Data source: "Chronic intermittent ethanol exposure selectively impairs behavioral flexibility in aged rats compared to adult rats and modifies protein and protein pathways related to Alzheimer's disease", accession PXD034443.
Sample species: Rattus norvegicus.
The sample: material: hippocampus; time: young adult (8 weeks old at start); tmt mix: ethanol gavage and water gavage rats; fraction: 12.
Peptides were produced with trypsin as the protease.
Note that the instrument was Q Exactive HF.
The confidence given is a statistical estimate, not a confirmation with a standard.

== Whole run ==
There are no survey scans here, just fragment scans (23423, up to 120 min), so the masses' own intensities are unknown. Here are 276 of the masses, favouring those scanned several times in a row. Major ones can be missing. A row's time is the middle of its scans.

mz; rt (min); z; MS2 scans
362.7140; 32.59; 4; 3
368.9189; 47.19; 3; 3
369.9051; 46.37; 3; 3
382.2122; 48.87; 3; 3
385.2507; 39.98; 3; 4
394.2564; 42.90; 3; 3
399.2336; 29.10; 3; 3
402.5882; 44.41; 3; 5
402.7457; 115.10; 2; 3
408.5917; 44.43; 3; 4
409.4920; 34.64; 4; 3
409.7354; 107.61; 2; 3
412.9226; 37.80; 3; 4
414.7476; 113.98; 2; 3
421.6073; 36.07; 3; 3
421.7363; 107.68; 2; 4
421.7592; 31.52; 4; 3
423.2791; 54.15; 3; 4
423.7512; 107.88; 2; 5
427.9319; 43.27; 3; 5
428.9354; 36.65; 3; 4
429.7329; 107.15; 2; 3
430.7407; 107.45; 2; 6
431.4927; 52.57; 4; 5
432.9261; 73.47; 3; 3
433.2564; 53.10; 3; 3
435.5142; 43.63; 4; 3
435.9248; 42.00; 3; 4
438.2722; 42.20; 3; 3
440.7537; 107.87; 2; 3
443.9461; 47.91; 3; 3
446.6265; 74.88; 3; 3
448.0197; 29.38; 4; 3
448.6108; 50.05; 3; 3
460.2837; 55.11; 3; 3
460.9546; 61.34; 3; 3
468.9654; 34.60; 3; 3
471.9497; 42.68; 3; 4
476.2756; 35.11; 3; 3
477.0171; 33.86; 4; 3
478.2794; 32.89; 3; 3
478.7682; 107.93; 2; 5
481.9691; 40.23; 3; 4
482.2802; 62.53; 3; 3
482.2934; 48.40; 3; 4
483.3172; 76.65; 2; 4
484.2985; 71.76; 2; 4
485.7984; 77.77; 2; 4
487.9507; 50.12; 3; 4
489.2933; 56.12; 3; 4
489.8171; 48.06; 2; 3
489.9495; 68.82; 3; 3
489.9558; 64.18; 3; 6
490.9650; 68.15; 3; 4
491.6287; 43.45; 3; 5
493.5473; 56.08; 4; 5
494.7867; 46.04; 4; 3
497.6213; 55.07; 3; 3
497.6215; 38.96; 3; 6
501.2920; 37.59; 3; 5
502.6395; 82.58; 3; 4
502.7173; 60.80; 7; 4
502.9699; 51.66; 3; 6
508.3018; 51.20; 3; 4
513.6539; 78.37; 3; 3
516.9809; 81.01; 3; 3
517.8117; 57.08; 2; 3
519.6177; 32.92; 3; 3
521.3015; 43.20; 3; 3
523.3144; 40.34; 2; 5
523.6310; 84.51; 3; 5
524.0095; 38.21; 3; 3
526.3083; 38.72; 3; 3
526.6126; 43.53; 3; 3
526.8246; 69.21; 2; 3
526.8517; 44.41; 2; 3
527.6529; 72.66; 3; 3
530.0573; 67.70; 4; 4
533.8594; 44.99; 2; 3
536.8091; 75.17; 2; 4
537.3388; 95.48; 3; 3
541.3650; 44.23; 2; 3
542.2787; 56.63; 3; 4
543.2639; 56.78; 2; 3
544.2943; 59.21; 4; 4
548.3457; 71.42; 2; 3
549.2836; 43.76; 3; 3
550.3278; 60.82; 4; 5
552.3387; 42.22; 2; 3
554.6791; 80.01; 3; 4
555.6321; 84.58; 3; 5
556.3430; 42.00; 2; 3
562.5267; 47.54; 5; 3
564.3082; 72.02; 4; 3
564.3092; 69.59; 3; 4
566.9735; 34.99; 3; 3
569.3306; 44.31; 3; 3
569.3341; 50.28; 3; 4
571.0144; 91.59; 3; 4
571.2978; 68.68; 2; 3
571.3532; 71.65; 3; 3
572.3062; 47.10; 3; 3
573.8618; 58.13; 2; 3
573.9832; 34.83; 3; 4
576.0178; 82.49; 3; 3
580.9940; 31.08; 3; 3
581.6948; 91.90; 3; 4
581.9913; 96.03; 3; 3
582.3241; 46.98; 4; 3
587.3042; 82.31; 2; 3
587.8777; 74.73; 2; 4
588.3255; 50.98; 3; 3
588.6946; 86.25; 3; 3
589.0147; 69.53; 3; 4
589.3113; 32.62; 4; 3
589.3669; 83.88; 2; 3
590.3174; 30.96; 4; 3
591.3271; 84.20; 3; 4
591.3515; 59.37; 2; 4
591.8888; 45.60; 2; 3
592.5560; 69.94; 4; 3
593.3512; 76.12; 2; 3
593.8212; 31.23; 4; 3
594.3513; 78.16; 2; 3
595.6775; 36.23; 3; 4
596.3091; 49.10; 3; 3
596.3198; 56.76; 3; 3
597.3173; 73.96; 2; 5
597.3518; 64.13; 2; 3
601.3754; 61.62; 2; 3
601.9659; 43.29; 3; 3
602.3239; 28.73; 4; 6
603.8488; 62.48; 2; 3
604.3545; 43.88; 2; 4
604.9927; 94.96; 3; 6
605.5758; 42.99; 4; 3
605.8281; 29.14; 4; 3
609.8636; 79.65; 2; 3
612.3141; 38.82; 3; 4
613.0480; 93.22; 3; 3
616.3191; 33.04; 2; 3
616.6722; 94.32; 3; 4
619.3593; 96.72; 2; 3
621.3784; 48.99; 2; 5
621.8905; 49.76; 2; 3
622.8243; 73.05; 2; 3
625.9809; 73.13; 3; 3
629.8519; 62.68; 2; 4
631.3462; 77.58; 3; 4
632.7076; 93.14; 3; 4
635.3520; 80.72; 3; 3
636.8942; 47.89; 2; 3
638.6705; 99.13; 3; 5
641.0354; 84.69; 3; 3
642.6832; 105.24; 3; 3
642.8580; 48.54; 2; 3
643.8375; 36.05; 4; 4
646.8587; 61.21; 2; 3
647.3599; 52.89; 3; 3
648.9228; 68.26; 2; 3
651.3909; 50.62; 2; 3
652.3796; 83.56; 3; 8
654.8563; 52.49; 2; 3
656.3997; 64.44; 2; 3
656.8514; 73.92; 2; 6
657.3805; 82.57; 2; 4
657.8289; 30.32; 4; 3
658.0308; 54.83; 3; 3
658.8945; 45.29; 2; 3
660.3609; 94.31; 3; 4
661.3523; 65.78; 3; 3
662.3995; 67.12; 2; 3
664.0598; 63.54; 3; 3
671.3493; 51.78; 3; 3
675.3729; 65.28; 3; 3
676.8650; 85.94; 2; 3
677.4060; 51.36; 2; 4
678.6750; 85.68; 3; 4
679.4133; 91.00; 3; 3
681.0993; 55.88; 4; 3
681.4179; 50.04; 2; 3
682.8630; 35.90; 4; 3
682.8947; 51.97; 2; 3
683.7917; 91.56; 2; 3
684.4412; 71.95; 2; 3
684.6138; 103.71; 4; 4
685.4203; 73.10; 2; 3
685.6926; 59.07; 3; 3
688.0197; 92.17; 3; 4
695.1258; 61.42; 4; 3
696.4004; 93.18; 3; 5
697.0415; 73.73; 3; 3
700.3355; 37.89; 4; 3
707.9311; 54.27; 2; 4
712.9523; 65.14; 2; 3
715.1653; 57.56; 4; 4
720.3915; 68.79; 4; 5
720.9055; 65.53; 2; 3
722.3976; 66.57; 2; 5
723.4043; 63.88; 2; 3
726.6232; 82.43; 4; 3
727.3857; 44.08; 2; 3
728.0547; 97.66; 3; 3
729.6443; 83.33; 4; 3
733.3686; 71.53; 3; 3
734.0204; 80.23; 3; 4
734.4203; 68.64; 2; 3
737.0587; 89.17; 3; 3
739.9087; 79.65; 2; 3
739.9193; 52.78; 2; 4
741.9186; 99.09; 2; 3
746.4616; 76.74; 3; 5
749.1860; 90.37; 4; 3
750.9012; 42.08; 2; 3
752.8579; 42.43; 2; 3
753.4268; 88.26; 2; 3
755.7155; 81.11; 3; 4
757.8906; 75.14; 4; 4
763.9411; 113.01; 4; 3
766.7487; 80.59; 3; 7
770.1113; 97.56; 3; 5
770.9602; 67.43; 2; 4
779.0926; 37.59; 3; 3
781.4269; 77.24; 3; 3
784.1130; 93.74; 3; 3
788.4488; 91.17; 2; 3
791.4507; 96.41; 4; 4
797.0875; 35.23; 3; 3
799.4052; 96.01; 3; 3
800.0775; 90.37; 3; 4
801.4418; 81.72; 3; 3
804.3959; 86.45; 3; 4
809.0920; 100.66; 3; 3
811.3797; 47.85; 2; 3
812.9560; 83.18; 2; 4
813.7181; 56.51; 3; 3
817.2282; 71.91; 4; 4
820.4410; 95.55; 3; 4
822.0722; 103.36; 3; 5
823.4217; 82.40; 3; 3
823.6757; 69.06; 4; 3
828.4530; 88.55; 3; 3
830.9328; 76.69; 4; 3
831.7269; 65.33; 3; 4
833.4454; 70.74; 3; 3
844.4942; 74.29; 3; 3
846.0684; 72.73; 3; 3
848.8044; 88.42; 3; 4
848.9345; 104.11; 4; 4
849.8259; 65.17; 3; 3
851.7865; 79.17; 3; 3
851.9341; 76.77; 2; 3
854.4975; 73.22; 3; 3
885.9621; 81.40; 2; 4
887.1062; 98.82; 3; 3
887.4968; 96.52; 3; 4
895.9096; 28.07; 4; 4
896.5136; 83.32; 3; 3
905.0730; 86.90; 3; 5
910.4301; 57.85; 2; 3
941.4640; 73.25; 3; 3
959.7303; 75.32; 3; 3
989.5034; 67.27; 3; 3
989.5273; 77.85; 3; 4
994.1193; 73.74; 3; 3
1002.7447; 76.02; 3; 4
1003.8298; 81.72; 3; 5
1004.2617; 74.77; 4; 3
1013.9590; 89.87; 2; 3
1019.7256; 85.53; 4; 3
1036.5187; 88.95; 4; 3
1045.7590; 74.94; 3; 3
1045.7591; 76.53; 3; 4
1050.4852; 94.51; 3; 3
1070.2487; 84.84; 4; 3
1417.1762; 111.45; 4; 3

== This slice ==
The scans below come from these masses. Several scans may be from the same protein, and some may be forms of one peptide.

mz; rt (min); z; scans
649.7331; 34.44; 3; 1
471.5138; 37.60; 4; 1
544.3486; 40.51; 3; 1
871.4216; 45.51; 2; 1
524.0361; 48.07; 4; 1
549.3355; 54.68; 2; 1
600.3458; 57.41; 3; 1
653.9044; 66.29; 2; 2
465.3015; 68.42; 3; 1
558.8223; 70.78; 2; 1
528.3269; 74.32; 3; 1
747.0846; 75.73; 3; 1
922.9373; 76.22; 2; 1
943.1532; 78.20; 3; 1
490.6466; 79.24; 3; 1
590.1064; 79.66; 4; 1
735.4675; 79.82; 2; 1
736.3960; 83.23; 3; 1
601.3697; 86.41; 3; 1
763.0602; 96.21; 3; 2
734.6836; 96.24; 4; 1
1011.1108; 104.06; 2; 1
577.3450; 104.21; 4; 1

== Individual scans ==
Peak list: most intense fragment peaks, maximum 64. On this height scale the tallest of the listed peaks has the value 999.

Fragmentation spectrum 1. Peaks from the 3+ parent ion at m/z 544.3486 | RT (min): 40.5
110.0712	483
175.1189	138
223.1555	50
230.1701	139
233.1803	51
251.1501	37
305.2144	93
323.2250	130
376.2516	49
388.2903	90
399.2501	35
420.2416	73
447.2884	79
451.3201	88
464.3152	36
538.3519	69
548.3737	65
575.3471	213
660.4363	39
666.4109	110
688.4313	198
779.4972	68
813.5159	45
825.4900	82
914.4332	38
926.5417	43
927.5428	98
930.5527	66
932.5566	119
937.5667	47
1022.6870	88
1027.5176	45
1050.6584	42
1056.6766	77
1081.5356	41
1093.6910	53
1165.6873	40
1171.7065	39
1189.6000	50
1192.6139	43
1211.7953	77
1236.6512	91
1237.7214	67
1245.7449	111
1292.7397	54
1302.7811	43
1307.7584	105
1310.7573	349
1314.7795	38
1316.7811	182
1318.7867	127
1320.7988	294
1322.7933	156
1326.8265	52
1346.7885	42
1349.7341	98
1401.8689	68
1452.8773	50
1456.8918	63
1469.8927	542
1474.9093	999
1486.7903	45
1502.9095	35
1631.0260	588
Annotated peaks:
y1 451.3201
y2 538.3519
y4 666.4109
y5 779.4972
y6 1211.7953
b1 420.2416
b5 1093.6910
precursor 1631.0260
intact tag 305.2144
Peptide call: [TMTpro]-DK[TMTpro]LGASK[TMTpro]
P(correct): 0.90
Source protein: Rho GTPase activating protein 32 (Arhgap32, A0ABK0LN08)

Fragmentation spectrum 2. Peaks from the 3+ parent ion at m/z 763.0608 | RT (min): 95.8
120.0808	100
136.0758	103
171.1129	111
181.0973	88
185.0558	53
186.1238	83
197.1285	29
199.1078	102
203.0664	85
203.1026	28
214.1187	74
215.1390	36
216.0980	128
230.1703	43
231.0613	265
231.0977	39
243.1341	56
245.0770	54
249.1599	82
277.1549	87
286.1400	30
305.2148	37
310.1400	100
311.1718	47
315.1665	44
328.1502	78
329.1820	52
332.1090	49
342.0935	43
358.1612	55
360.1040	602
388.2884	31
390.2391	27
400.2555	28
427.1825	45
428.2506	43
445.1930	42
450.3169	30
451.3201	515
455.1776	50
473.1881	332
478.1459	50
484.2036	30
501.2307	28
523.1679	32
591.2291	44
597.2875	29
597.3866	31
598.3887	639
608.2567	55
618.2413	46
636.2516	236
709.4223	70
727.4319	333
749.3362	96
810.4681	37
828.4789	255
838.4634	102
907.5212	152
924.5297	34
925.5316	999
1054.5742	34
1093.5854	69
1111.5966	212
Annotated peaks:
y1 451.3201
y2 598.3887
y3 727.4319
y4 828.4789
y5 925.5316
y6 1054.5742
y7 1111.5966
b2 231.0613
b3 360.1040
b4 473.1881
b5 636.2516
b6 749.3362
y3-18 709.4223
y4-18 810.4681
y5-18 907.5212
y7-18 1093.5854
b3-18 342.0935
b4-18 455.1776
b5-18 618.2413
a2 203.0664
a3 332.1090
a4 445.1930
a5 608.2567
internal-PT-28 171.1129
internal-PT-18 181.0973
internal-NV-28 186.1238
internal-LT-18 197.1285
internal-PT 199.1078
internal-TE-28 203.1026
internal-NV 214.1187
internal-LT 215.1390
internal-TN 216.0980
internal-TE 231.0977
internal-EL 243.1341
internal-DE 245.0770
internal-LY-28 249.1599
internal-LY 277.1549
internal-VGE 286.1400
internal-EPT-18 310.1400
internal-LTN-18 311.1718
internal-TNV 315.1665
internal-EPT 328.1502
internal-LTN 329.1820
internal-DEL 358.1612
internal-LYI 390.2391
internal-LTNV 428.2506
imm. F 120.0808
imm. Y 136.0758
intact tag 305.2148
Peptide call: DDELYILTNVGEPTEFK[TMTpro]
P(correct): 0.99
Source protein: Prolyl endopeptidase-like (Prepl, Q5HZA6)

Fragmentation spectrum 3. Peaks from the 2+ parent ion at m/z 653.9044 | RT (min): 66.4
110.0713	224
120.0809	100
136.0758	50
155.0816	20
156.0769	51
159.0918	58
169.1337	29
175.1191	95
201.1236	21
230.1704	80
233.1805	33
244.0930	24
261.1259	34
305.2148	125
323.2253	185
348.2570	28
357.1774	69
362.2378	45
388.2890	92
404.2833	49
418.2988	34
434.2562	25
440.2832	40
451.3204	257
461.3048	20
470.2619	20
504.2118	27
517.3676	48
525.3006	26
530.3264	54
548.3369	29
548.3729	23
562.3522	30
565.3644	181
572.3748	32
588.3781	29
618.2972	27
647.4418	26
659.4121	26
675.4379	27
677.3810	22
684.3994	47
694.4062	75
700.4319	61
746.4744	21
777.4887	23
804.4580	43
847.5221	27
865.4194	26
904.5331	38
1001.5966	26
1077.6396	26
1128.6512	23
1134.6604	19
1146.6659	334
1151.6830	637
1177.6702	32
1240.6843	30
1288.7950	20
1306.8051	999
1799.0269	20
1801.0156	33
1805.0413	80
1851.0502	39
Annotated peaks:
y1 175.1191
y8 804.4580
b1 404.2833
b6 847.5221
b3-18 572.3748
b4-18 659.4121
b8-18 1001.5966
precursor 1306.8051
intact tag 305.2148
Peptide call: [TMTpro]-VVSSVATALR
P(correct): 0.90
Source protein: Plakophilin 4 (Pkp4, F1M2K6)

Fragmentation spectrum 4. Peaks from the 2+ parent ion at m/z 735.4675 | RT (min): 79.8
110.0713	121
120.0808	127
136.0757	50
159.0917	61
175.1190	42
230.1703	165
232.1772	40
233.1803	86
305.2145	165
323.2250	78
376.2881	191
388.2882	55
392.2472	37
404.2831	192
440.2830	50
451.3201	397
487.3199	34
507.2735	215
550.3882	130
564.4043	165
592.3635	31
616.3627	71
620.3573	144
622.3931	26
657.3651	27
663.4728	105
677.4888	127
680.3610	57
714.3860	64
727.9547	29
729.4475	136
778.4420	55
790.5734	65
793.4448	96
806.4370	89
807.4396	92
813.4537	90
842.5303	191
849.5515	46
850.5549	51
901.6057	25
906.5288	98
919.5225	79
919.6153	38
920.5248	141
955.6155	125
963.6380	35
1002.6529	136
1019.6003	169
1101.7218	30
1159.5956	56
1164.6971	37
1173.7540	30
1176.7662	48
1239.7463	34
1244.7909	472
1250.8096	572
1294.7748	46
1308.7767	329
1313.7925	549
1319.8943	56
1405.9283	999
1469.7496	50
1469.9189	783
Annotated peaks:
y1 451.3201
y2 564.4043
y3 677.4888
y4 790.5734
y5 919.6153
b1 404.2831
b3 680.3610
b4 793.4448
b5 906.5288
y5-18 901.6057
y6-64 1002.6529
b2-64 487.3199
b3-64 616.3627
b4-64 729.4475
b5-64 842.5303
b6-64 955.6155
a1 376.2881
precursor 1469.9189
intact tag 305.2145
Peptide call: [TMTpro]-VM[Oxidation]ELLLK[TMTpro]
P(correct): 0.95
Runners-up: [TMTpro]-VM[Oxidation]EIILK[TMTpro] (0.05)
Source protein: Ankyrin-3 (Ank3, O70511) (or a close relative)

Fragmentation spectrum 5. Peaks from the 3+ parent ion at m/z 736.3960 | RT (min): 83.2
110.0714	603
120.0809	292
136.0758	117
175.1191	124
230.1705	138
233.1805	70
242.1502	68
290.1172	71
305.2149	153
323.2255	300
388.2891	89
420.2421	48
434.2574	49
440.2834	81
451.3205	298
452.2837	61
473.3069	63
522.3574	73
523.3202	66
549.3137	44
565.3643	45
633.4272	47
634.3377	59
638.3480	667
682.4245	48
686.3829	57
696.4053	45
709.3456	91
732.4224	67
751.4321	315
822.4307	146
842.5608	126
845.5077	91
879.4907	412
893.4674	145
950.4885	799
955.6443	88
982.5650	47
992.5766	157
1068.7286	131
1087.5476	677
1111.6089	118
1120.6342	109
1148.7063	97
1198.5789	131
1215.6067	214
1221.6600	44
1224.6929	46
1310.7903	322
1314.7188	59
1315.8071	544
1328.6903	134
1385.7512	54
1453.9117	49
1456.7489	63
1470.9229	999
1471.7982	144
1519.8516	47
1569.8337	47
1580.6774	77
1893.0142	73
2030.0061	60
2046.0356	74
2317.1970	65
Annotated peaks:
y1 175.1191
y4 549.3137
y5 709.3456
y6 822.4307
y7 893.4674
y8 950.4885
y9 1087.5476
y10 1215.6067
y11 1328.6903
y12 1456.7489
y13 1569.8337
b1 452.2837
b2 523.3202
b3 638.3480
b4 751.4321
b5 879.4907
b6 992.5766
b7 1120.6342
b9 1314.7188
b10 1385.7512
y10-17 1198.5789
internal-IQ 242.1502
imm. H 110.0714
imm. F 120.0809
intact tag 305.2149
Peptide call: [TMTpro]-FADIQLQHGALC[Carbamidomethyl]FNIR
P(correct): 0.99
Source protein: Teneurin transmembrane protein 1 (Tenm1, A0ABK0LR19)
Probably mixed in: [TMTpro]-LAENIHELWVMNK[TMTpro] (3+, m/z 735.75): y1 451.3205, y2 565.3643, y3 696.4053, b4 732.4224, b5 845.5077, b6 982.5650, b7 1111.6089, b8 1224.6929

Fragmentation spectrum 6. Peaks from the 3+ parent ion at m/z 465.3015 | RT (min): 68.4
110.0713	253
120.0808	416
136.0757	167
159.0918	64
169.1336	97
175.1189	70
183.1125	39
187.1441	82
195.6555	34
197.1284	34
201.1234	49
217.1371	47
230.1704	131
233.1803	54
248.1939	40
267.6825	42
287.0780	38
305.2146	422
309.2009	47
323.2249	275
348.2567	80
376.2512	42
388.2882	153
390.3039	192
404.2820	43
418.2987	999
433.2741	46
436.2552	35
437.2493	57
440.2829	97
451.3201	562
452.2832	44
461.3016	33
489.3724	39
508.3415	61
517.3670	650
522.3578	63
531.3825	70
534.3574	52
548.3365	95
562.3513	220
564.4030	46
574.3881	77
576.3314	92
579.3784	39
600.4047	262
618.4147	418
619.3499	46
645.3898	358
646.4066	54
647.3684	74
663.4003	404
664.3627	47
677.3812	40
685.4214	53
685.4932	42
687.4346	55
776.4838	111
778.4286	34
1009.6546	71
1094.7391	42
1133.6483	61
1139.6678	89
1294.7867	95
Annotated peaks:
y1 451.3201
y2 534.3574
y2^2 267.6825
y3 663.4003
y4 776.4838
b1 418.2987
b2 517.3670
b3 618.4147
y3-18 645.3898
b3-18 600.4047
a1 390.3039
a2 489.3724
internal-VT-18 183.1125
internal-VT 201.1234
intact tag 305.2146
Peptide call: [TMTpro]-IVTLET[Dehydrated]K[TMTpro]
P(correct): 0.85
Source protein: Small conductance calcium-activated potassium channel protein 2 (Kcnn2, P70604)

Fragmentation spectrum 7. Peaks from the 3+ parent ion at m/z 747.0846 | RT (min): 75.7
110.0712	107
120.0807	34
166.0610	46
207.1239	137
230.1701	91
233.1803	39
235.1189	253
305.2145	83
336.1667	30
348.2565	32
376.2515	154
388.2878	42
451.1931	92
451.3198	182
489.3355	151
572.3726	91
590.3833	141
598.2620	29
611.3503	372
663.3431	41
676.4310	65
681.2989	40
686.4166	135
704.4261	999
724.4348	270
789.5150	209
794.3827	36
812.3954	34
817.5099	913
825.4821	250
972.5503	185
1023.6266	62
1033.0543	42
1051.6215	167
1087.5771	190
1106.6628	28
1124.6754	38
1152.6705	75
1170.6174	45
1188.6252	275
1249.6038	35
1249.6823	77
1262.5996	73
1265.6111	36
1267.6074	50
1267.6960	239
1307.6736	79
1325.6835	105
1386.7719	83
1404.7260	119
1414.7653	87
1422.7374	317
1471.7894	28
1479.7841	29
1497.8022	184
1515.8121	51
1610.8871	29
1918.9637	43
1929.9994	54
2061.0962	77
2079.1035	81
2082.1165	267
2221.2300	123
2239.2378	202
Annotated peaks:
y1 451.3198
y2 611.3503
y3 724.4348
y4 825.4821
y5 972.5503
y6 1087.5771
y7 1188.6252
y8 1325.6835
y8^2 663.3431
y9 1422.7374
b1 376.2515
b2 489.3355
b3 590.3833
b4 704.4261
b5 817.5099
b7 1051.6215
b8 1152.6705
b9 1267.6960
b10 1414.7653
b11 1515.8121
y7-18 1170.6174
y8-18 1307.6736
y9-18 1404.7260
b3-18 572.3726
b4-18 686.4166
b9-18 1249.6823
b11-18 1497.8022
b12-18 1610.8871
a1 348.2565
a4 676.4310
a5 789.5150
a7 1023.6266
a8 1124.6754
a10 1386.7719
precursor 2239.2378
internal-PH-28 207.1239
internal-PH 235.1189
internal-PHT 336.1667
internal-PHTD 451.1931
internal-PHTDF 598.2620
imm. H 110.0712
imm. F 120.0807
intact tag 305.2145
Peptide call: [TMTpro]-ALTNLPHTDFTLC[Carbamidomethyl]K[TMTpro]
P(correct): 0.99
Source protein: Eukaryotic translation initiation factor 3 subunit K (Eif3k, A0A8I6AIB7)

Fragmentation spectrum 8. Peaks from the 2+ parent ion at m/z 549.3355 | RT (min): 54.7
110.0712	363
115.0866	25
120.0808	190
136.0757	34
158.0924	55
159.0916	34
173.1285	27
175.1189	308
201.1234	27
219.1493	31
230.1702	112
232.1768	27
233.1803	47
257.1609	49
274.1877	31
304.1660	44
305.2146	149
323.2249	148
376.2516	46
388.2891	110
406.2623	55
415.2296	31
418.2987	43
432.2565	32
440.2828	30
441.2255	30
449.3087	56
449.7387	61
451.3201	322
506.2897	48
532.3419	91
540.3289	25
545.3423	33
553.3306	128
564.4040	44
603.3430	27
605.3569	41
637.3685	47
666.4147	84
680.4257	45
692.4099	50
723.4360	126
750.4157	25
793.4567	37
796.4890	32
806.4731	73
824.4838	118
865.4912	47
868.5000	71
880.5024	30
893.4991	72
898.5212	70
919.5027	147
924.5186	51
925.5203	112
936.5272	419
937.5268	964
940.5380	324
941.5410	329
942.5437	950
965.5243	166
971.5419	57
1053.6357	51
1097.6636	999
Annotated peaks:
y1 175.1189
y2 274.1877
y4 432.2565
y5 545.3423
y6 692.4099
b1 406.2623
b2 553.3306
b3 666.4147
b4 723.4360
b5 824.4838
y1-17 158.0924
y2-17 257.1609
y4-17 415.2296
b5-18 806.4731
a5 796.4890
precursor-18^2 540.3289
precursor 1097.6636
imm. F 120.0808
intact tag 305.2146
Peptide call: [TMTpro]-TFIGTVR
P(correct): 0.99
Source protein: RCG27287, isoform CRA_a (Slc12a6, A6HP46)

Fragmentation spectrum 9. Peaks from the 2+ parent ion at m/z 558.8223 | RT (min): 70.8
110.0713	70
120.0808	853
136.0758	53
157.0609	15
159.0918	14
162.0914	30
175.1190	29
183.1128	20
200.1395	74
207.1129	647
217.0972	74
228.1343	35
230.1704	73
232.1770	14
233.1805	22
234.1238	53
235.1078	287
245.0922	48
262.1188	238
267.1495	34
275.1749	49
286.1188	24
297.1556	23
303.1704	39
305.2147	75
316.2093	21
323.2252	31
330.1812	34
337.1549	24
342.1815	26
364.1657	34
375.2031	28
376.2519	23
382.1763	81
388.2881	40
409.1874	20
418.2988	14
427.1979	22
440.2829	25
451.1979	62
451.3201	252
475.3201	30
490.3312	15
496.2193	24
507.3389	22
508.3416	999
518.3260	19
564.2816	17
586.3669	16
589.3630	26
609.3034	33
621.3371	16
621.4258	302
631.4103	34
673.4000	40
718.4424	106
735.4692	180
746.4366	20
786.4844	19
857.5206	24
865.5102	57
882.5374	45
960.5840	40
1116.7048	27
Annotated peaks:
y1 451.3201
y2 508.3416
y3 621.4258
y4 735.4692
y5 882.5374
b2 235.1078
b3 382.1763
b4 496.2193
b5 609.3034
y2-18 490.3312
y4-17 718.4424
y5-17 865.5102
b2-18 217.0972
b3-18 364.1657
a2 207.1129
internal-NL-28 200.1395
internal-NL 228.1343
internal-FN-28 234.1238
internal-FN 262.1188
internal-FNL 375.2031
internal-FFN 409.1874
imm. F 120.0808
intact tag 305.2147
Peptide call: SFFNLGK[TMTpro]
P(correct): 0.98
Source protein: Rho GTPase activating protein 32 (Arhgap32, A0ABK0LN08)

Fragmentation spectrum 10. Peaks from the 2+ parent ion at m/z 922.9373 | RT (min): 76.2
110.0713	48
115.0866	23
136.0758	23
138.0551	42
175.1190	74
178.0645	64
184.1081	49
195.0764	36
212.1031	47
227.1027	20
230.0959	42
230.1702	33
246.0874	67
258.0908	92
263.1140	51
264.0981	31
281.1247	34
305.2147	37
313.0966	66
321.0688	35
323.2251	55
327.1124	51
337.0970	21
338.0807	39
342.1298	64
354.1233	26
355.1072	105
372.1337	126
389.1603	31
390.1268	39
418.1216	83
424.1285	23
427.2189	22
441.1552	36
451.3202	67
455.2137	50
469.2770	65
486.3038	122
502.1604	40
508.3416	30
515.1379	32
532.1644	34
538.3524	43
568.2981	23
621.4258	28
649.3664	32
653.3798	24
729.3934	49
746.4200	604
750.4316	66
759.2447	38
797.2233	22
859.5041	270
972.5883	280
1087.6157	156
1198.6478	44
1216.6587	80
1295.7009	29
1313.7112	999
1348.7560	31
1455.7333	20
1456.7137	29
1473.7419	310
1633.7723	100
Annotated peaks:
y1 175.1190
y4 486.3038
y5 649.3664
y6 746.4200
y7 859.5041
y8 972.5883
y9 1087.6157
y10 1216.6587
y11 1313.7112
y12 1473.7419
y13 1633.7723
b2 212.1031
b3 372.1337
b4 532.1644
y4-17 469.2770
y6-17 729.3934
y10-18 1198.6478
y11-18 1295.7009
y12-18 1455.7333
y12-17 1456.7137
b2-17 195.0764
b3-18 354.1233
b3-17 355.1072
b4-17 515.1379
a2 184.1081
internal-PE 227.1027
internal-PC[Carbamidomethyl]-28 230.0959
internal-PC[Carbamidomethyl] 258.0908
internal-C[Carbamidomethyl]C[Carbamidomethyl] 321.0688
internal-PED 342.1298
internal-PC[Carbamidomethyl]C[Carbamidomethyl] 418.1216
internal-PEDI 455.2137
internal-C[Carbamidomethyl]PED 502.1604
internal-PEDIL 568.2981
internal-PC[Carbamidomethyl]C[Carbamidomethyl]PED 759.2447
imm. Y 136.0758
Peptide call: NPC[Carbamidomethyl]C[Carbamidomethyl]PEDILPYPTIR
P(correct): 0.99
Source protein: Rho GTPase activating protein 32 (Arhgap32, A0ABK0LN08)

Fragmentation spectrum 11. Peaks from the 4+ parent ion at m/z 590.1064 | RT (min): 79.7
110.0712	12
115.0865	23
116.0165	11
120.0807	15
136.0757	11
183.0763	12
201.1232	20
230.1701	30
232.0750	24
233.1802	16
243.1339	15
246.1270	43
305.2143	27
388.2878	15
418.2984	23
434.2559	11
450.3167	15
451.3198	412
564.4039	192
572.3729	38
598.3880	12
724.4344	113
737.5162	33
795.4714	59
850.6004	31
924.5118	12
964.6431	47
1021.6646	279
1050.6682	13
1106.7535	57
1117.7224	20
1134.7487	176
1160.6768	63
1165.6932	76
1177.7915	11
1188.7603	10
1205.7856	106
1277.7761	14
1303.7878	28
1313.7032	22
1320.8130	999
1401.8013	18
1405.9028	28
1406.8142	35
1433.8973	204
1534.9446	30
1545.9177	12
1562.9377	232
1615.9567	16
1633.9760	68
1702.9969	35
Annotated peaks:
y1 451.3198
y2 564.4039
y3 724.4344
y4 795.4714
y5 924.5118
b1 737.5162
b2 850.6004
b3 964.6431
b4 1021.6646
b5 1134.7487
b6 1205.7856
b7 1320.8130
b8 1433.8973
b9 1562.9377
b10 1633.9760
b5-17 1117.7224
b6-17 1188.7603
b7-17 1303.7878
b9-17 1545.9177
b10-18 1615.9567
a5 1106.7535
a6 1177.7915
a8 1405.9028
a9 1534.9446
internal-AC[Carbamidomethyl] 232.0750
internal-LE 243.1339
intact tag 305.2143
Peptide call: [TMTpro]-K[TMTpro]LNGLADLEAC[Carbamidomethyl]IK[TMTpro]
P(correct): 0.99
Source protein: Prolyl endopeptidase-like (Prepl, Q5HZA6)

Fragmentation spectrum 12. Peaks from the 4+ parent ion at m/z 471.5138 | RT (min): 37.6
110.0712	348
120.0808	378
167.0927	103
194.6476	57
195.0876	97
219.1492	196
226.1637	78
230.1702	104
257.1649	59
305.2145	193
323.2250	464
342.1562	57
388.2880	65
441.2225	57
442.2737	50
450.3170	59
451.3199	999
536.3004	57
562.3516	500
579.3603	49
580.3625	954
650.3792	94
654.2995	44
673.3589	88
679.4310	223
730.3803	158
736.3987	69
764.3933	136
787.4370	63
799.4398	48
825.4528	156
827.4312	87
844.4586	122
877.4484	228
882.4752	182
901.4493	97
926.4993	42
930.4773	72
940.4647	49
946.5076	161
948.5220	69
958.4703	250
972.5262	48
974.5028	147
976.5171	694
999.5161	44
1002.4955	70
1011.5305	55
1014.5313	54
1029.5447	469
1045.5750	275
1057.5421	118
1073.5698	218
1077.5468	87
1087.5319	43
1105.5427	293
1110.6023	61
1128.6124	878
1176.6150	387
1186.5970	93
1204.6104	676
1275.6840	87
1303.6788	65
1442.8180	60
Annotated peaks:
y1 451.3199
y1^2 226.1637
y2 580.3625
y3 679.4310
b7 976.5171
b8 1073.5698
b9 1204.6104
b10 1303.6788
y2-18 562.3516
b9-18 1186.5970
a7 948.5220
a8 1045.5750
a9 1176.6150
a10 1275.6840
internal-GH-28 167.0927
internal-GH 195.0876
internal-FGH 342.1562
imm. H 110.0712
imm. F 120.0808
intact tag 305.2145
Peptide call: [TMTpro]-VFGHSSGPMVEK[TMTpro]
P(correct): 0.99
Source protein: FUN14 domain-containing protein 1 (Fundc1, Q5BJS4)

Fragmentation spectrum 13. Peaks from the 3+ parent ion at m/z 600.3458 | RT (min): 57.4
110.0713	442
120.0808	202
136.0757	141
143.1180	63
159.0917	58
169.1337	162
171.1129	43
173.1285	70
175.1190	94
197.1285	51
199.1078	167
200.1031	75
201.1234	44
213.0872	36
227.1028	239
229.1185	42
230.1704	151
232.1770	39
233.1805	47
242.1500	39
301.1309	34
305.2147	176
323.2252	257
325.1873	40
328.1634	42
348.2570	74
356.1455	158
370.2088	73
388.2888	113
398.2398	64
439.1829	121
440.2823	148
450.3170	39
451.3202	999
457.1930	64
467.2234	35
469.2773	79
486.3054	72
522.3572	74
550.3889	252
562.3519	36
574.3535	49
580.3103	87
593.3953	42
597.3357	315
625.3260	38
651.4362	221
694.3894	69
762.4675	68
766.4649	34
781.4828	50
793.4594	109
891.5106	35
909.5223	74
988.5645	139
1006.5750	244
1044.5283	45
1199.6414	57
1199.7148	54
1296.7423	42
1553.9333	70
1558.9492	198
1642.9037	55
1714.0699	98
Annotated peaks:
y1 451.3202
y2 550.3889
y3 651.4362
y5 909.5223
y6 1006.5750
b4 398.2398
b5 469.2773
b6 597.3357
b7 694.3894
b8 793.4594
y4-18 762.4675
y5-18 891.5106
y6-18 988.5645
b6-17 580.3103
internal-QPV 325.1873
internal-QAQ 328.1634
internal-PEE 356.1455
internal-GLQA 370.2088
internal-PEET 457.1930
intact tag 305.2147
Peptide call: VGLQAQPVPEETVK[TMTpro]
P(correct): 0.99
Source protein: Ankyrin-3 (Ank3, O70511)

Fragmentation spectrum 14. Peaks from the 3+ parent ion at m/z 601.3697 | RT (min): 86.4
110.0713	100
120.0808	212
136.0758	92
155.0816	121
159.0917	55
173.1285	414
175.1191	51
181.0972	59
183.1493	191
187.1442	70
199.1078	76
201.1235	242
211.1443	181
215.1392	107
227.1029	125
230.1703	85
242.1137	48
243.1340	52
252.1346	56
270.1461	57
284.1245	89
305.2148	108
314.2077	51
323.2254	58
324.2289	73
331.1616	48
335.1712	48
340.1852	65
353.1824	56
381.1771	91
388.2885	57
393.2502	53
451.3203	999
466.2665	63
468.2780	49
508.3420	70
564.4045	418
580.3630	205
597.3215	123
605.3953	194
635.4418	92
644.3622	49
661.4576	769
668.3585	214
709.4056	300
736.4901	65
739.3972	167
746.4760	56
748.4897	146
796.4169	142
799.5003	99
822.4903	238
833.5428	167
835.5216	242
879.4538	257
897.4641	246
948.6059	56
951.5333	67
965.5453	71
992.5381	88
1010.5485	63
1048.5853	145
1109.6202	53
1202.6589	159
Annotated peaks:
y1 451.3203
y2 564.4045
y3 661.4576
y4 748.4897
y5 835.5216
y6 948.6059
b2 201.1235
b3 314.2077
b7 644.3622
a2 173.1285
internal-PLI 324.2289
internal-TSAA 331.1616
intact tag 305.2148
Peptide call: SIITSAAPLISSPLK[TMTpro]
P(correct): 0.99
Source protein: Ankyrin-3 (Ank3, O70511)

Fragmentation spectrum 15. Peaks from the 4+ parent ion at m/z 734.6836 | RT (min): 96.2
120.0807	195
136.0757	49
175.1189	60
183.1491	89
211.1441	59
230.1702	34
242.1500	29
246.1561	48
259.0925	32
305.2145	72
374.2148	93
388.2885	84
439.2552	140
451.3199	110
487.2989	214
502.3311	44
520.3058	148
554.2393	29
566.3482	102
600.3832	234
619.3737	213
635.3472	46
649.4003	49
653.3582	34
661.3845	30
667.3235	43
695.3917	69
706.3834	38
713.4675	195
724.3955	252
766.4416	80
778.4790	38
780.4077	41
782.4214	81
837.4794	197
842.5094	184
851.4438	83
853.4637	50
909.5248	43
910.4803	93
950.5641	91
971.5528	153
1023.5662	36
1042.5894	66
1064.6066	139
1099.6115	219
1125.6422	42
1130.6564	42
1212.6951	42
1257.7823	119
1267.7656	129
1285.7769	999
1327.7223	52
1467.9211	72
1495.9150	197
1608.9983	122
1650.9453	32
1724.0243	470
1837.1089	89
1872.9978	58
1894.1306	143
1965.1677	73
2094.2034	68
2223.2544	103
Annotated peaks:
y1 175.1189
y2 246.1561
y3 374.2148
y4 487.2989
y5 600.3832
y6 713.4675
y7 842.5094
y8 971.5528
y9 1042.5894
y10 1099.6115
y11 1212.6951
y12 1327.7223
y15 1650.9453
b2 520.3058
b3 619.3737
b4 766.4416
b6 1285.7769
b8 1495.9150
b9 1608.9983
b10 1724.0243
b11 1837.1089
b12 1894.1306
b13 1965.1677
b14 2094.2034
b15 2223.2544
b6-18 1267.7656
a6 1257.7823
a8 1467.9211
internal-PI-28 183.1491
internal-PI 211.1441
internal-LQ 242.1500
internal-EE 259.0925
internal-PILD 439.2552
imm. F 120.0807
intact tag 305.2145
Peptide call: [TMTpro]-SQVFSK[TMTpro]PILDLGAEELILQAR
P(correct): 0.99
Source protein: Armadillo repeat-containing protein 6 (Armc6, A0A9K3Y7P0)
Probably mixed in: [TMTpro]-NFSAIINPPQAC[Carbamidomethyl]ILAIGASEDK[TMTpro] (4+, m/z 735.16): y1 451.3199, y2 566.3482, b3 653.3582, y3 695.3917, b4 724.3955, y4 782.4214, b5 837.4794, y5 853.4637, y6 910.4803, b6 950.5641, y7 1023.5662, b7 1064.6066

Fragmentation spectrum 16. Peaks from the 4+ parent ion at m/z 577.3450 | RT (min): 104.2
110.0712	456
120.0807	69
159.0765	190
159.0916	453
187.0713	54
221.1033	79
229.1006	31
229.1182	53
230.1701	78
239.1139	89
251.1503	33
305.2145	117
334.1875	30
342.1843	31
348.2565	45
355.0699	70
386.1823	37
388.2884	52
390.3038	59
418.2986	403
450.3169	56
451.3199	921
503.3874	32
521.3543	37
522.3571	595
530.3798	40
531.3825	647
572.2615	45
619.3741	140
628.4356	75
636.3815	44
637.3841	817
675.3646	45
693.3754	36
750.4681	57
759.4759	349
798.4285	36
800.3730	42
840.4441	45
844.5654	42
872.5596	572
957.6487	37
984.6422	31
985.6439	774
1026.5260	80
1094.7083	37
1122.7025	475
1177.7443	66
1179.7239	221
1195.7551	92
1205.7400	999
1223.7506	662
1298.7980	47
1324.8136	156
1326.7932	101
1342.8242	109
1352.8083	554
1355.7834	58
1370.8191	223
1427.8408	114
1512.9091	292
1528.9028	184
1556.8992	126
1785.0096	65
Annotated peaks:
y1 451.3199
y2 522.3571
y3 637.3841
y4 750.4681
b1 418.2986
b2 531.3825
b3 628.4356
b4 759.4759
b5 872.5596
b6 985.6439
b7 1122.7025
b8 1223.7506
b9 1370.8191
b10 1556.8992
b12 1785.0096
y3-18 619.3741
b8-18 1205.7400
b9-18 1352.8083
a1 390.3038
a2 503.3874
a5 844.5654
a6 957.6487
a7 1094.7083
a8 1195.7551
a9 1342.8242
a10 1528.9028
internal-DA-28 159.0765
internal-DA 187.0713
internal-HT-18 221.1033
internal-PM 229.1006
internal-ID 229.1182
internal-HT 239.1139
internal-IH 251.1503
internal-LPM 342.1843
internal-HTF 386.1823
internal-HTFW 572.2615
internal-PMLIHT 693.3754
imm. H 110.0712
imm. F 120.0807
imm. W 159.0916
intact tag 305.2145
Peptide call: [TMTpro]-LLPMLIHTFWIDAK[TMTpro]
P(correct): 0.99
Source protein: Metaxin (LOC295241, A6J6C9)

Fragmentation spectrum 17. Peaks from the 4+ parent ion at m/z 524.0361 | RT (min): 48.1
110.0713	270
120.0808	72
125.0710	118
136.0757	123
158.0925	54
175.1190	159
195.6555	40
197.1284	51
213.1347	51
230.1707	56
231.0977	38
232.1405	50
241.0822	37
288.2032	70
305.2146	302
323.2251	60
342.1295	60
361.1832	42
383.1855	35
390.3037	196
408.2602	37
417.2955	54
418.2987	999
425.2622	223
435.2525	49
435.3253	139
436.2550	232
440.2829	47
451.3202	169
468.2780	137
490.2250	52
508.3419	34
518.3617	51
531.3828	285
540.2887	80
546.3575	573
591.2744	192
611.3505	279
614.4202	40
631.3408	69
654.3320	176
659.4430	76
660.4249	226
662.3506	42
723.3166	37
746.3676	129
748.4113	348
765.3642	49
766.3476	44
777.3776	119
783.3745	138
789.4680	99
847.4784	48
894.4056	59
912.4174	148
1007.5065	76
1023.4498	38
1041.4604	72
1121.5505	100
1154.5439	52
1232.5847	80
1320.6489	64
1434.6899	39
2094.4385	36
Annotated peaks:
y1 451.3202
y2 611.3505
y3 748.4113
y4 847.4784
y5 1007.5065
y6 1121.5505
y8 1320.6489
y9 1434.6899
b1 418.2987
b2 546.3575
b3 659.4430
y7-17 1232.5847
a1 390.3037
a2 518.3617
imm. H 110.0713
intact tag 305.2146
Peptide call: [TMTpro]-LQINAQNC[Carbamidomethyl]VHC[Carbamidomethyl]K[TMTpro]
P(correct): 0.99
Source protein: Electron transfer flavoprotein-ubiquinone oxidoreductase, mitochondrial (Etfdh, Q6UPE1)

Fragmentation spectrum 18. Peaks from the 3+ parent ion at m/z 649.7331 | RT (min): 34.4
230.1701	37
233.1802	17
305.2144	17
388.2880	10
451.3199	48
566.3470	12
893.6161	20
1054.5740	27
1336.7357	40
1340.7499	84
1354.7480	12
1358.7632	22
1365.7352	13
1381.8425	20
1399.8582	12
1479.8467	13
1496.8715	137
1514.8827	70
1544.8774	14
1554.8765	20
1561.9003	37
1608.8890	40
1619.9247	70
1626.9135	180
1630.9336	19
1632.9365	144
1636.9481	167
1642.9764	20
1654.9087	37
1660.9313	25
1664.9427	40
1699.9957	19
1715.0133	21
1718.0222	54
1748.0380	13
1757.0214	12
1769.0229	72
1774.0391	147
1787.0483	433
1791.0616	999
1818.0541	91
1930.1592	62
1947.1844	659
Annotated peaks:
y1 451.3199
y2 566.3470
y6 1054.5740
b2 893.6161
b6 1381.8425
b7 1496.8715
b7-17 1479.8467
precursor 1947.1844
intact tag 305.2144
Peptide call: [TMTpro]-K[TMTpro]RPVYEDK[TMTpro]
P(correct): 0.90
Source protein: Eukaryotic translation initiation factor 5B (Eif5b, B2GUV7)

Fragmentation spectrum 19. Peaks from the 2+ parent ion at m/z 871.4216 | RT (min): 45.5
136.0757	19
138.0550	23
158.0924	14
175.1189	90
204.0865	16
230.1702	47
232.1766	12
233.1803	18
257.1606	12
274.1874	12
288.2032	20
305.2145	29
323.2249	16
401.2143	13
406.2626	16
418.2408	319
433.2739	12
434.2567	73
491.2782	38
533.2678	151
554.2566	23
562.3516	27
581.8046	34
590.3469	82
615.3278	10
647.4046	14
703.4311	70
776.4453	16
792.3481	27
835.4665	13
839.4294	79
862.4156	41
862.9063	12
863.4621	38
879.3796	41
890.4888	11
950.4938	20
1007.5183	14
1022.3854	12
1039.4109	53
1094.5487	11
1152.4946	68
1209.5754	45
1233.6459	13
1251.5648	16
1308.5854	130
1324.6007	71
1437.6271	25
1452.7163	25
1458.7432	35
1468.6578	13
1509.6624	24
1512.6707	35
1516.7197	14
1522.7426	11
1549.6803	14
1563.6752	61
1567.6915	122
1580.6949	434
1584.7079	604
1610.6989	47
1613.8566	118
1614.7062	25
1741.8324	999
Annotated peaks:
y1 175.1189
y2 274.1874
y4 418.2408
y5 533.2678
y8 792.3481
y9 879.3796
y10 1039.4109
y11 1152.4946
y12 1251.5648
y13 1308.5854
b1 434.2567
b2 491.2782
b3 590.3469
b4 703.4311
b5 863.4621
b6 950.4938
b7 1007.5183
b8 1094.5487
b9 1209.5754
b10 1324.6007
b12 1468.6578
y1-17 158.0924
y2-17 257.1606
y4-17 401.2143
y10-17 1022.3854
a1 406.2626
a3 562.3516
a5 835.4665
precursor-18^2 862.4156
precursor-17^2 862.9063
precursor 1741.8324
intact tag 305.2145
Peptide call: [TMTpro]-EGVLC[Carbamidomethyl]SGSDDGSVR
P(correct): 0.99
Source protein: WD repeat domain 17 (Wdr17, A0A8I6A820)

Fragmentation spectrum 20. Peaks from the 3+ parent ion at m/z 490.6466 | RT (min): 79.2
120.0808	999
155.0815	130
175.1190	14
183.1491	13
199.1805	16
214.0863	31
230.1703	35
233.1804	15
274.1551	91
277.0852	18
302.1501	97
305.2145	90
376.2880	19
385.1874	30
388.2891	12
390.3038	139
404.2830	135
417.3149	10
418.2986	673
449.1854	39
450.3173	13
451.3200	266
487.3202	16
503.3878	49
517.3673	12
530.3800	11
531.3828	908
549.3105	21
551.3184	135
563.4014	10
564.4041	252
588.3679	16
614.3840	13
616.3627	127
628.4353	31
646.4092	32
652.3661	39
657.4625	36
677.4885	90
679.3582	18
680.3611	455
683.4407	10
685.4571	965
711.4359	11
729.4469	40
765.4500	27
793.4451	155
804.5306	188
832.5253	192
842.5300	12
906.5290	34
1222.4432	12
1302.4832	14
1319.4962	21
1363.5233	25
Same neutral mass as scan 4, in a different charge state. Recurring here: that scan's b1, b3, b4, b5, y1, y2 and y3.
Annotated peaks:
y1 451.3200
y2 564.4041
y3 677.4885
b1 404.2830
b2 551.3184
b3 680.3611
b4 793.4451
b5 906.5290
b2-64 487.3202
b3-64 616.3627
b4-64 729.4469
b5-64 842.5300
a1 376.2880
a3 652.3661
a4 765.4500
intact tag 305.2145
Peptide call: [TMTpro]-VM[Oxidation]ELLLK[TMTpro]
P(correct): 0.95
Runners-up: [TMTpro]-VM[Oxidation]EIILK[TMTpro] (0.05)
Source protein: Ankyrin-3 (Ank3, O70511) (or a close relative)

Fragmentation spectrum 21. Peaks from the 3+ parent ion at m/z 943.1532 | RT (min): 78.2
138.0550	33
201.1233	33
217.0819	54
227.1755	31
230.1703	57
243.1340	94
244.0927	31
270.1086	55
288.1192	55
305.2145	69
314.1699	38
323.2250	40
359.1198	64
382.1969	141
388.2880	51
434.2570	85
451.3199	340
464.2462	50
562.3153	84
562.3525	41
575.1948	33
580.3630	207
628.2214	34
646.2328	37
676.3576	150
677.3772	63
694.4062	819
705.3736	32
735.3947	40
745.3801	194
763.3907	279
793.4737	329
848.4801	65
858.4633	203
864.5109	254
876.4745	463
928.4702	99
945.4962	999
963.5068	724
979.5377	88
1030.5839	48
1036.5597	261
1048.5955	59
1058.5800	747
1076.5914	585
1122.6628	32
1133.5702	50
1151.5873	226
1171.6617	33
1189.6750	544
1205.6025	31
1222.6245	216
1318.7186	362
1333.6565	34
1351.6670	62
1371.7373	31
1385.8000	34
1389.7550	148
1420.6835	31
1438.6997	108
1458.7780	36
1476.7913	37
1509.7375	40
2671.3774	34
Annotated peaks:
y1 451.3199
y2 580.3630
y3 694.4062
y4 793.4737
y5 864.5109
y6 979.5377
y7 1036.5597
y8 1151.5873
y9 1222.6245
y10 1351.6670
y11 1438.6997
y12 1509.7375
y19^2 1133.5702
b1 434.2570
b2 562.3153
b3 676.3576
b4 763.3907
b5 876.4745
b6 963.5068
b7 1076.5914
b8 1189.6750
b9 1318.7186
b10 1389.7550
b11 1476.7913
y2-18 562.3525
y3-17 677.3772
y9-17 1205.6025
y10-18 1333.6565
y11-18 1420.6835
b4-18 745.3801
b5-18 858.4633
b6-18 945.4962
b7-18 1058.5800
b8-18 1171.6617
b10-18 1371.7373
b11-18 1458.7780
a4 735.3947
a5 848.4801
a7 1048.5955
internal-SL 201.1233
internal-SE 217.0819
internal-LL 227.1755
internal-LE 243.1340
internal-NE 244.0927
internal-EAS-18 270.1086
internal-EAS 288.1192
internal-LEA 314.1699
internal-ADGD 359.1198
intact tag 305.2145
Peptide call: [TMTpro]-EQNSLSLLEASEADGDAVNEK[TMTpro]
P(correct): 0.99
Source protein: SR-rich protein (A1KXG1)

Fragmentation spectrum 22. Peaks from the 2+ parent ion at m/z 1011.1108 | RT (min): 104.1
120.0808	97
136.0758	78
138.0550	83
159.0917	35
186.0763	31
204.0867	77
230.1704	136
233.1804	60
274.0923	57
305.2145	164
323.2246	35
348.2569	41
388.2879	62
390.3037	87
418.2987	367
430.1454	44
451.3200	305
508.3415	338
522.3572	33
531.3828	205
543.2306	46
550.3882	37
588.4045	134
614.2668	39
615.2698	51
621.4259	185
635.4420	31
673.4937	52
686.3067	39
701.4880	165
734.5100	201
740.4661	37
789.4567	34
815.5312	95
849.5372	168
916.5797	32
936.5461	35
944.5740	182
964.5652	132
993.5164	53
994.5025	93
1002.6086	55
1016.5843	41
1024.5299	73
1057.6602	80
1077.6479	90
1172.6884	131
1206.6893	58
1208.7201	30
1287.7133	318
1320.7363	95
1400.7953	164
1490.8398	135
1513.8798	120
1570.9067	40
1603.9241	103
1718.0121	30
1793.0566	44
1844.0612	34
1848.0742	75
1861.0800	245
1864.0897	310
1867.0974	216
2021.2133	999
Annotated peaks:
y1 451.3200
y2 508.3415
y3 621.4259
y4 734.5100
y5 849.5372
y6 964.5652
y7 1077.6479
y8 1206.6893
y9 1320.7363
y11 1490.8398
y12 1603.9241
b1 418.2987
b2 531.3828
b3 588.4045
b4 701.4880
b5 815.5312
b6 944.5740
b7 1057.6602
b8 1172.6884
b9 1287.7133
b10 1400.7953
b11 1513.8798
b12 1570.9067
a1 390.3037
a4 673.4937
a6 916.5797
precursor 2021.2133
intact tag 305.2145
Peptide call: [TMTpro]-LLGLNELDDLLGK[TMTpro]
P(correct): 0.99
Source protein: Plakophilin 4 (Pkp4, F1M2K6)

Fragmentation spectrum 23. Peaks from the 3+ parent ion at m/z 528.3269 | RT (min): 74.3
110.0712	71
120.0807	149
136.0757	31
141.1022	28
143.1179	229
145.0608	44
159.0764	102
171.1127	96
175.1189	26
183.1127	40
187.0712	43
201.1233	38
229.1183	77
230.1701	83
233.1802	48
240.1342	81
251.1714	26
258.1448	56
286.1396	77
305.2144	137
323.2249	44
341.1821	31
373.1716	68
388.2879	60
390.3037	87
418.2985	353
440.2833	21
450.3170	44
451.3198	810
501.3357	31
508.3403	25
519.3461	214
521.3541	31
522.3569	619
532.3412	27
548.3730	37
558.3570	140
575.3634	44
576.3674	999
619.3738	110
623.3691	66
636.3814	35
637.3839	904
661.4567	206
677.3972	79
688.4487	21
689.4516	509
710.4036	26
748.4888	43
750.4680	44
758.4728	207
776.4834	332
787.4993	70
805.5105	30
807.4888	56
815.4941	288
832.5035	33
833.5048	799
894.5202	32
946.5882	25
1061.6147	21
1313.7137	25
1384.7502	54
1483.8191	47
Annotated peaks:
y1 451.3198
y2 508.3403
y3 637.3839
y5 807.4888
y6 894.5202
b3 576.3674
b4 689.4516
b5 776.4834
b7 946.5882
y3-18 619.3738
b3-18 558.3570
b5-18 758.4728
a3 548.3730
a4 661.4567
a5 748.4888
internal-GL-28 143.1179
internal-EG-28 159.0764
internal-GL 171.1127
internal-LS-18 183.1127
internal-EG 187.0712
internal-LS 201.1233
internal-SVA-18 240.1342
internal-SVA 258.1448
intact tag 305.2144
Peptide call: [TMTpro]-TGLLSVAEGK[TMTpro]
P(correct): 0.85
Runners-up: [TMTpro]-TLGLSVAEGK[TMTpro] (0.10)
Source protein: Rho GTPase activating protein 32 (Arhgap32, A0ABK0LN08)

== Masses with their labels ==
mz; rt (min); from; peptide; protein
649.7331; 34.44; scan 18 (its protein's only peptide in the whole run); [TMTpro]-K[TMTpro]RPVYEDK[TMTpro]; Eif5b (rests on one peptide)
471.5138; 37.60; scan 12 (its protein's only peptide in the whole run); [TMTpro]-VFGHSSGPMVEK[TMTpro]; Fundc1 (rests on one peptide)
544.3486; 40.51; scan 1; [TMTpro]-DK[TMTpro]LGASK[TMTpro]; Arhgap32
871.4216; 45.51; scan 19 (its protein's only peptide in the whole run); [TMTpro]-EGVLC[Carbamidomethyl]SGSDDGSVR; Wdr17 (rests on one peptide)
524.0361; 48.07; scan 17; [TMTpro]-LQINAQNC[Carbamidomethyl]VHC[Carbamidomethyl]K[TMTpro]; Etfdh
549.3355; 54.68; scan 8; [TMTpro]-TFIGTVR; Slc12a6
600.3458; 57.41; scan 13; VGLQAQPVPEETVK[TMTpro]; Ank3
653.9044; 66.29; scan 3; [TMTpro]-VVSSVATALR; Pkp4
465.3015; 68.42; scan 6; [TMTpro]-IVTLET[Dehydrated]K[TMTpro]; Kcnn2
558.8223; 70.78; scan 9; SFFNLGK[TMTpro]; Arhgap32
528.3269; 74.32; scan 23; [TMTpro]-TGLLSVAEGK[TMTpro]; Arhgap32
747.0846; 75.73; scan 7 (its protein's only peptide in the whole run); [TMTpro]-ALTNLPHTDFTLC[Carbamidomethyl]K[TMTpro]; Eif3k (rests on one peptide)
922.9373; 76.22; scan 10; NPC[Carbamidomethyl]C[Carbamidomethyl]PEDILPYPTIR; Arhgap32
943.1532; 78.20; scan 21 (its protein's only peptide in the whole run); [TMTpro]-EQNSLSLLEASEADGDAVNEK[TMTpro]; SR-rich protein (A1KXG1) (rests on one peptide)
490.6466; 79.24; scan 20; [TMTpro]-VM[Oxidation]ELLLK[TMTpro]; Ank3 (or a close relative)
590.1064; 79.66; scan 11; [TMTpro]-K[TMTpro]LNGLADLEAC[Carbamidomethyl]IK[TMTpro]; Prepl
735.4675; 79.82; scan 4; [TMTpro]-VM[Oxidation]ELLLK[TMTpro]; Ank3 (or a close relative)
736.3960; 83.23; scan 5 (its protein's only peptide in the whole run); [TMTpro]-FADIQLQHGALC[Carbamidomethyl]FNIR; Tenm1 (rests on one peptide)
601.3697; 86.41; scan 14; SIITSAAPLISSPLK[TMTpro]; Ank3
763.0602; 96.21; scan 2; DDELYILTNVGEPTEFK[TMTpro]; Prepl
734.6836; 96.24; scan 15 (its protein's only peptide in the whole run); [TMTpro]-SQVFSK[TMTpro]PILDLGAEELILQAR; Armc6 (rests on one peptide)
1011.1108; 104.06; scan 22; [TMTpro]-LLGLNELDDLLGK[TMTpro]; Pkp4
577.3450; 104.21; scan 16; [TMTpro]-LLPMLIHTFWIDAK[TMTpro]; Metaxin (A6J6C9)

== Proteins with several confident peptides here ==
- Scans 1, 9, 10 and 23: 4 peptides of Rho GTPase activating protein 32 (Arhgap32, A0ABK0LN08). These scans cover residues 687-693, 852-858, 1593-1607 and 1827-1836 of its 2112 residues.
- Scans 2 and 11: 2 peptides of Prolyl endopeptidase-like (Prepl, Q5HZA6). These scans cover residues 306-322 and 527-539 of its 726 residues.
- Scans 3 and 22: 2 peptides of Plakophilin 4 (Pkp4, F1M2K6). These scans cover residues 717-729 and 843-852 of its 1146 residues.
- Scans 4, 13, 14 and 20: 3 peptides of Ankyrin-3 (Ank3, O70511). These scans cover residues 423-429, 1185-1198 and 1661-1675 of its 2622 residues. 1 of the peptides could also come from a close relative.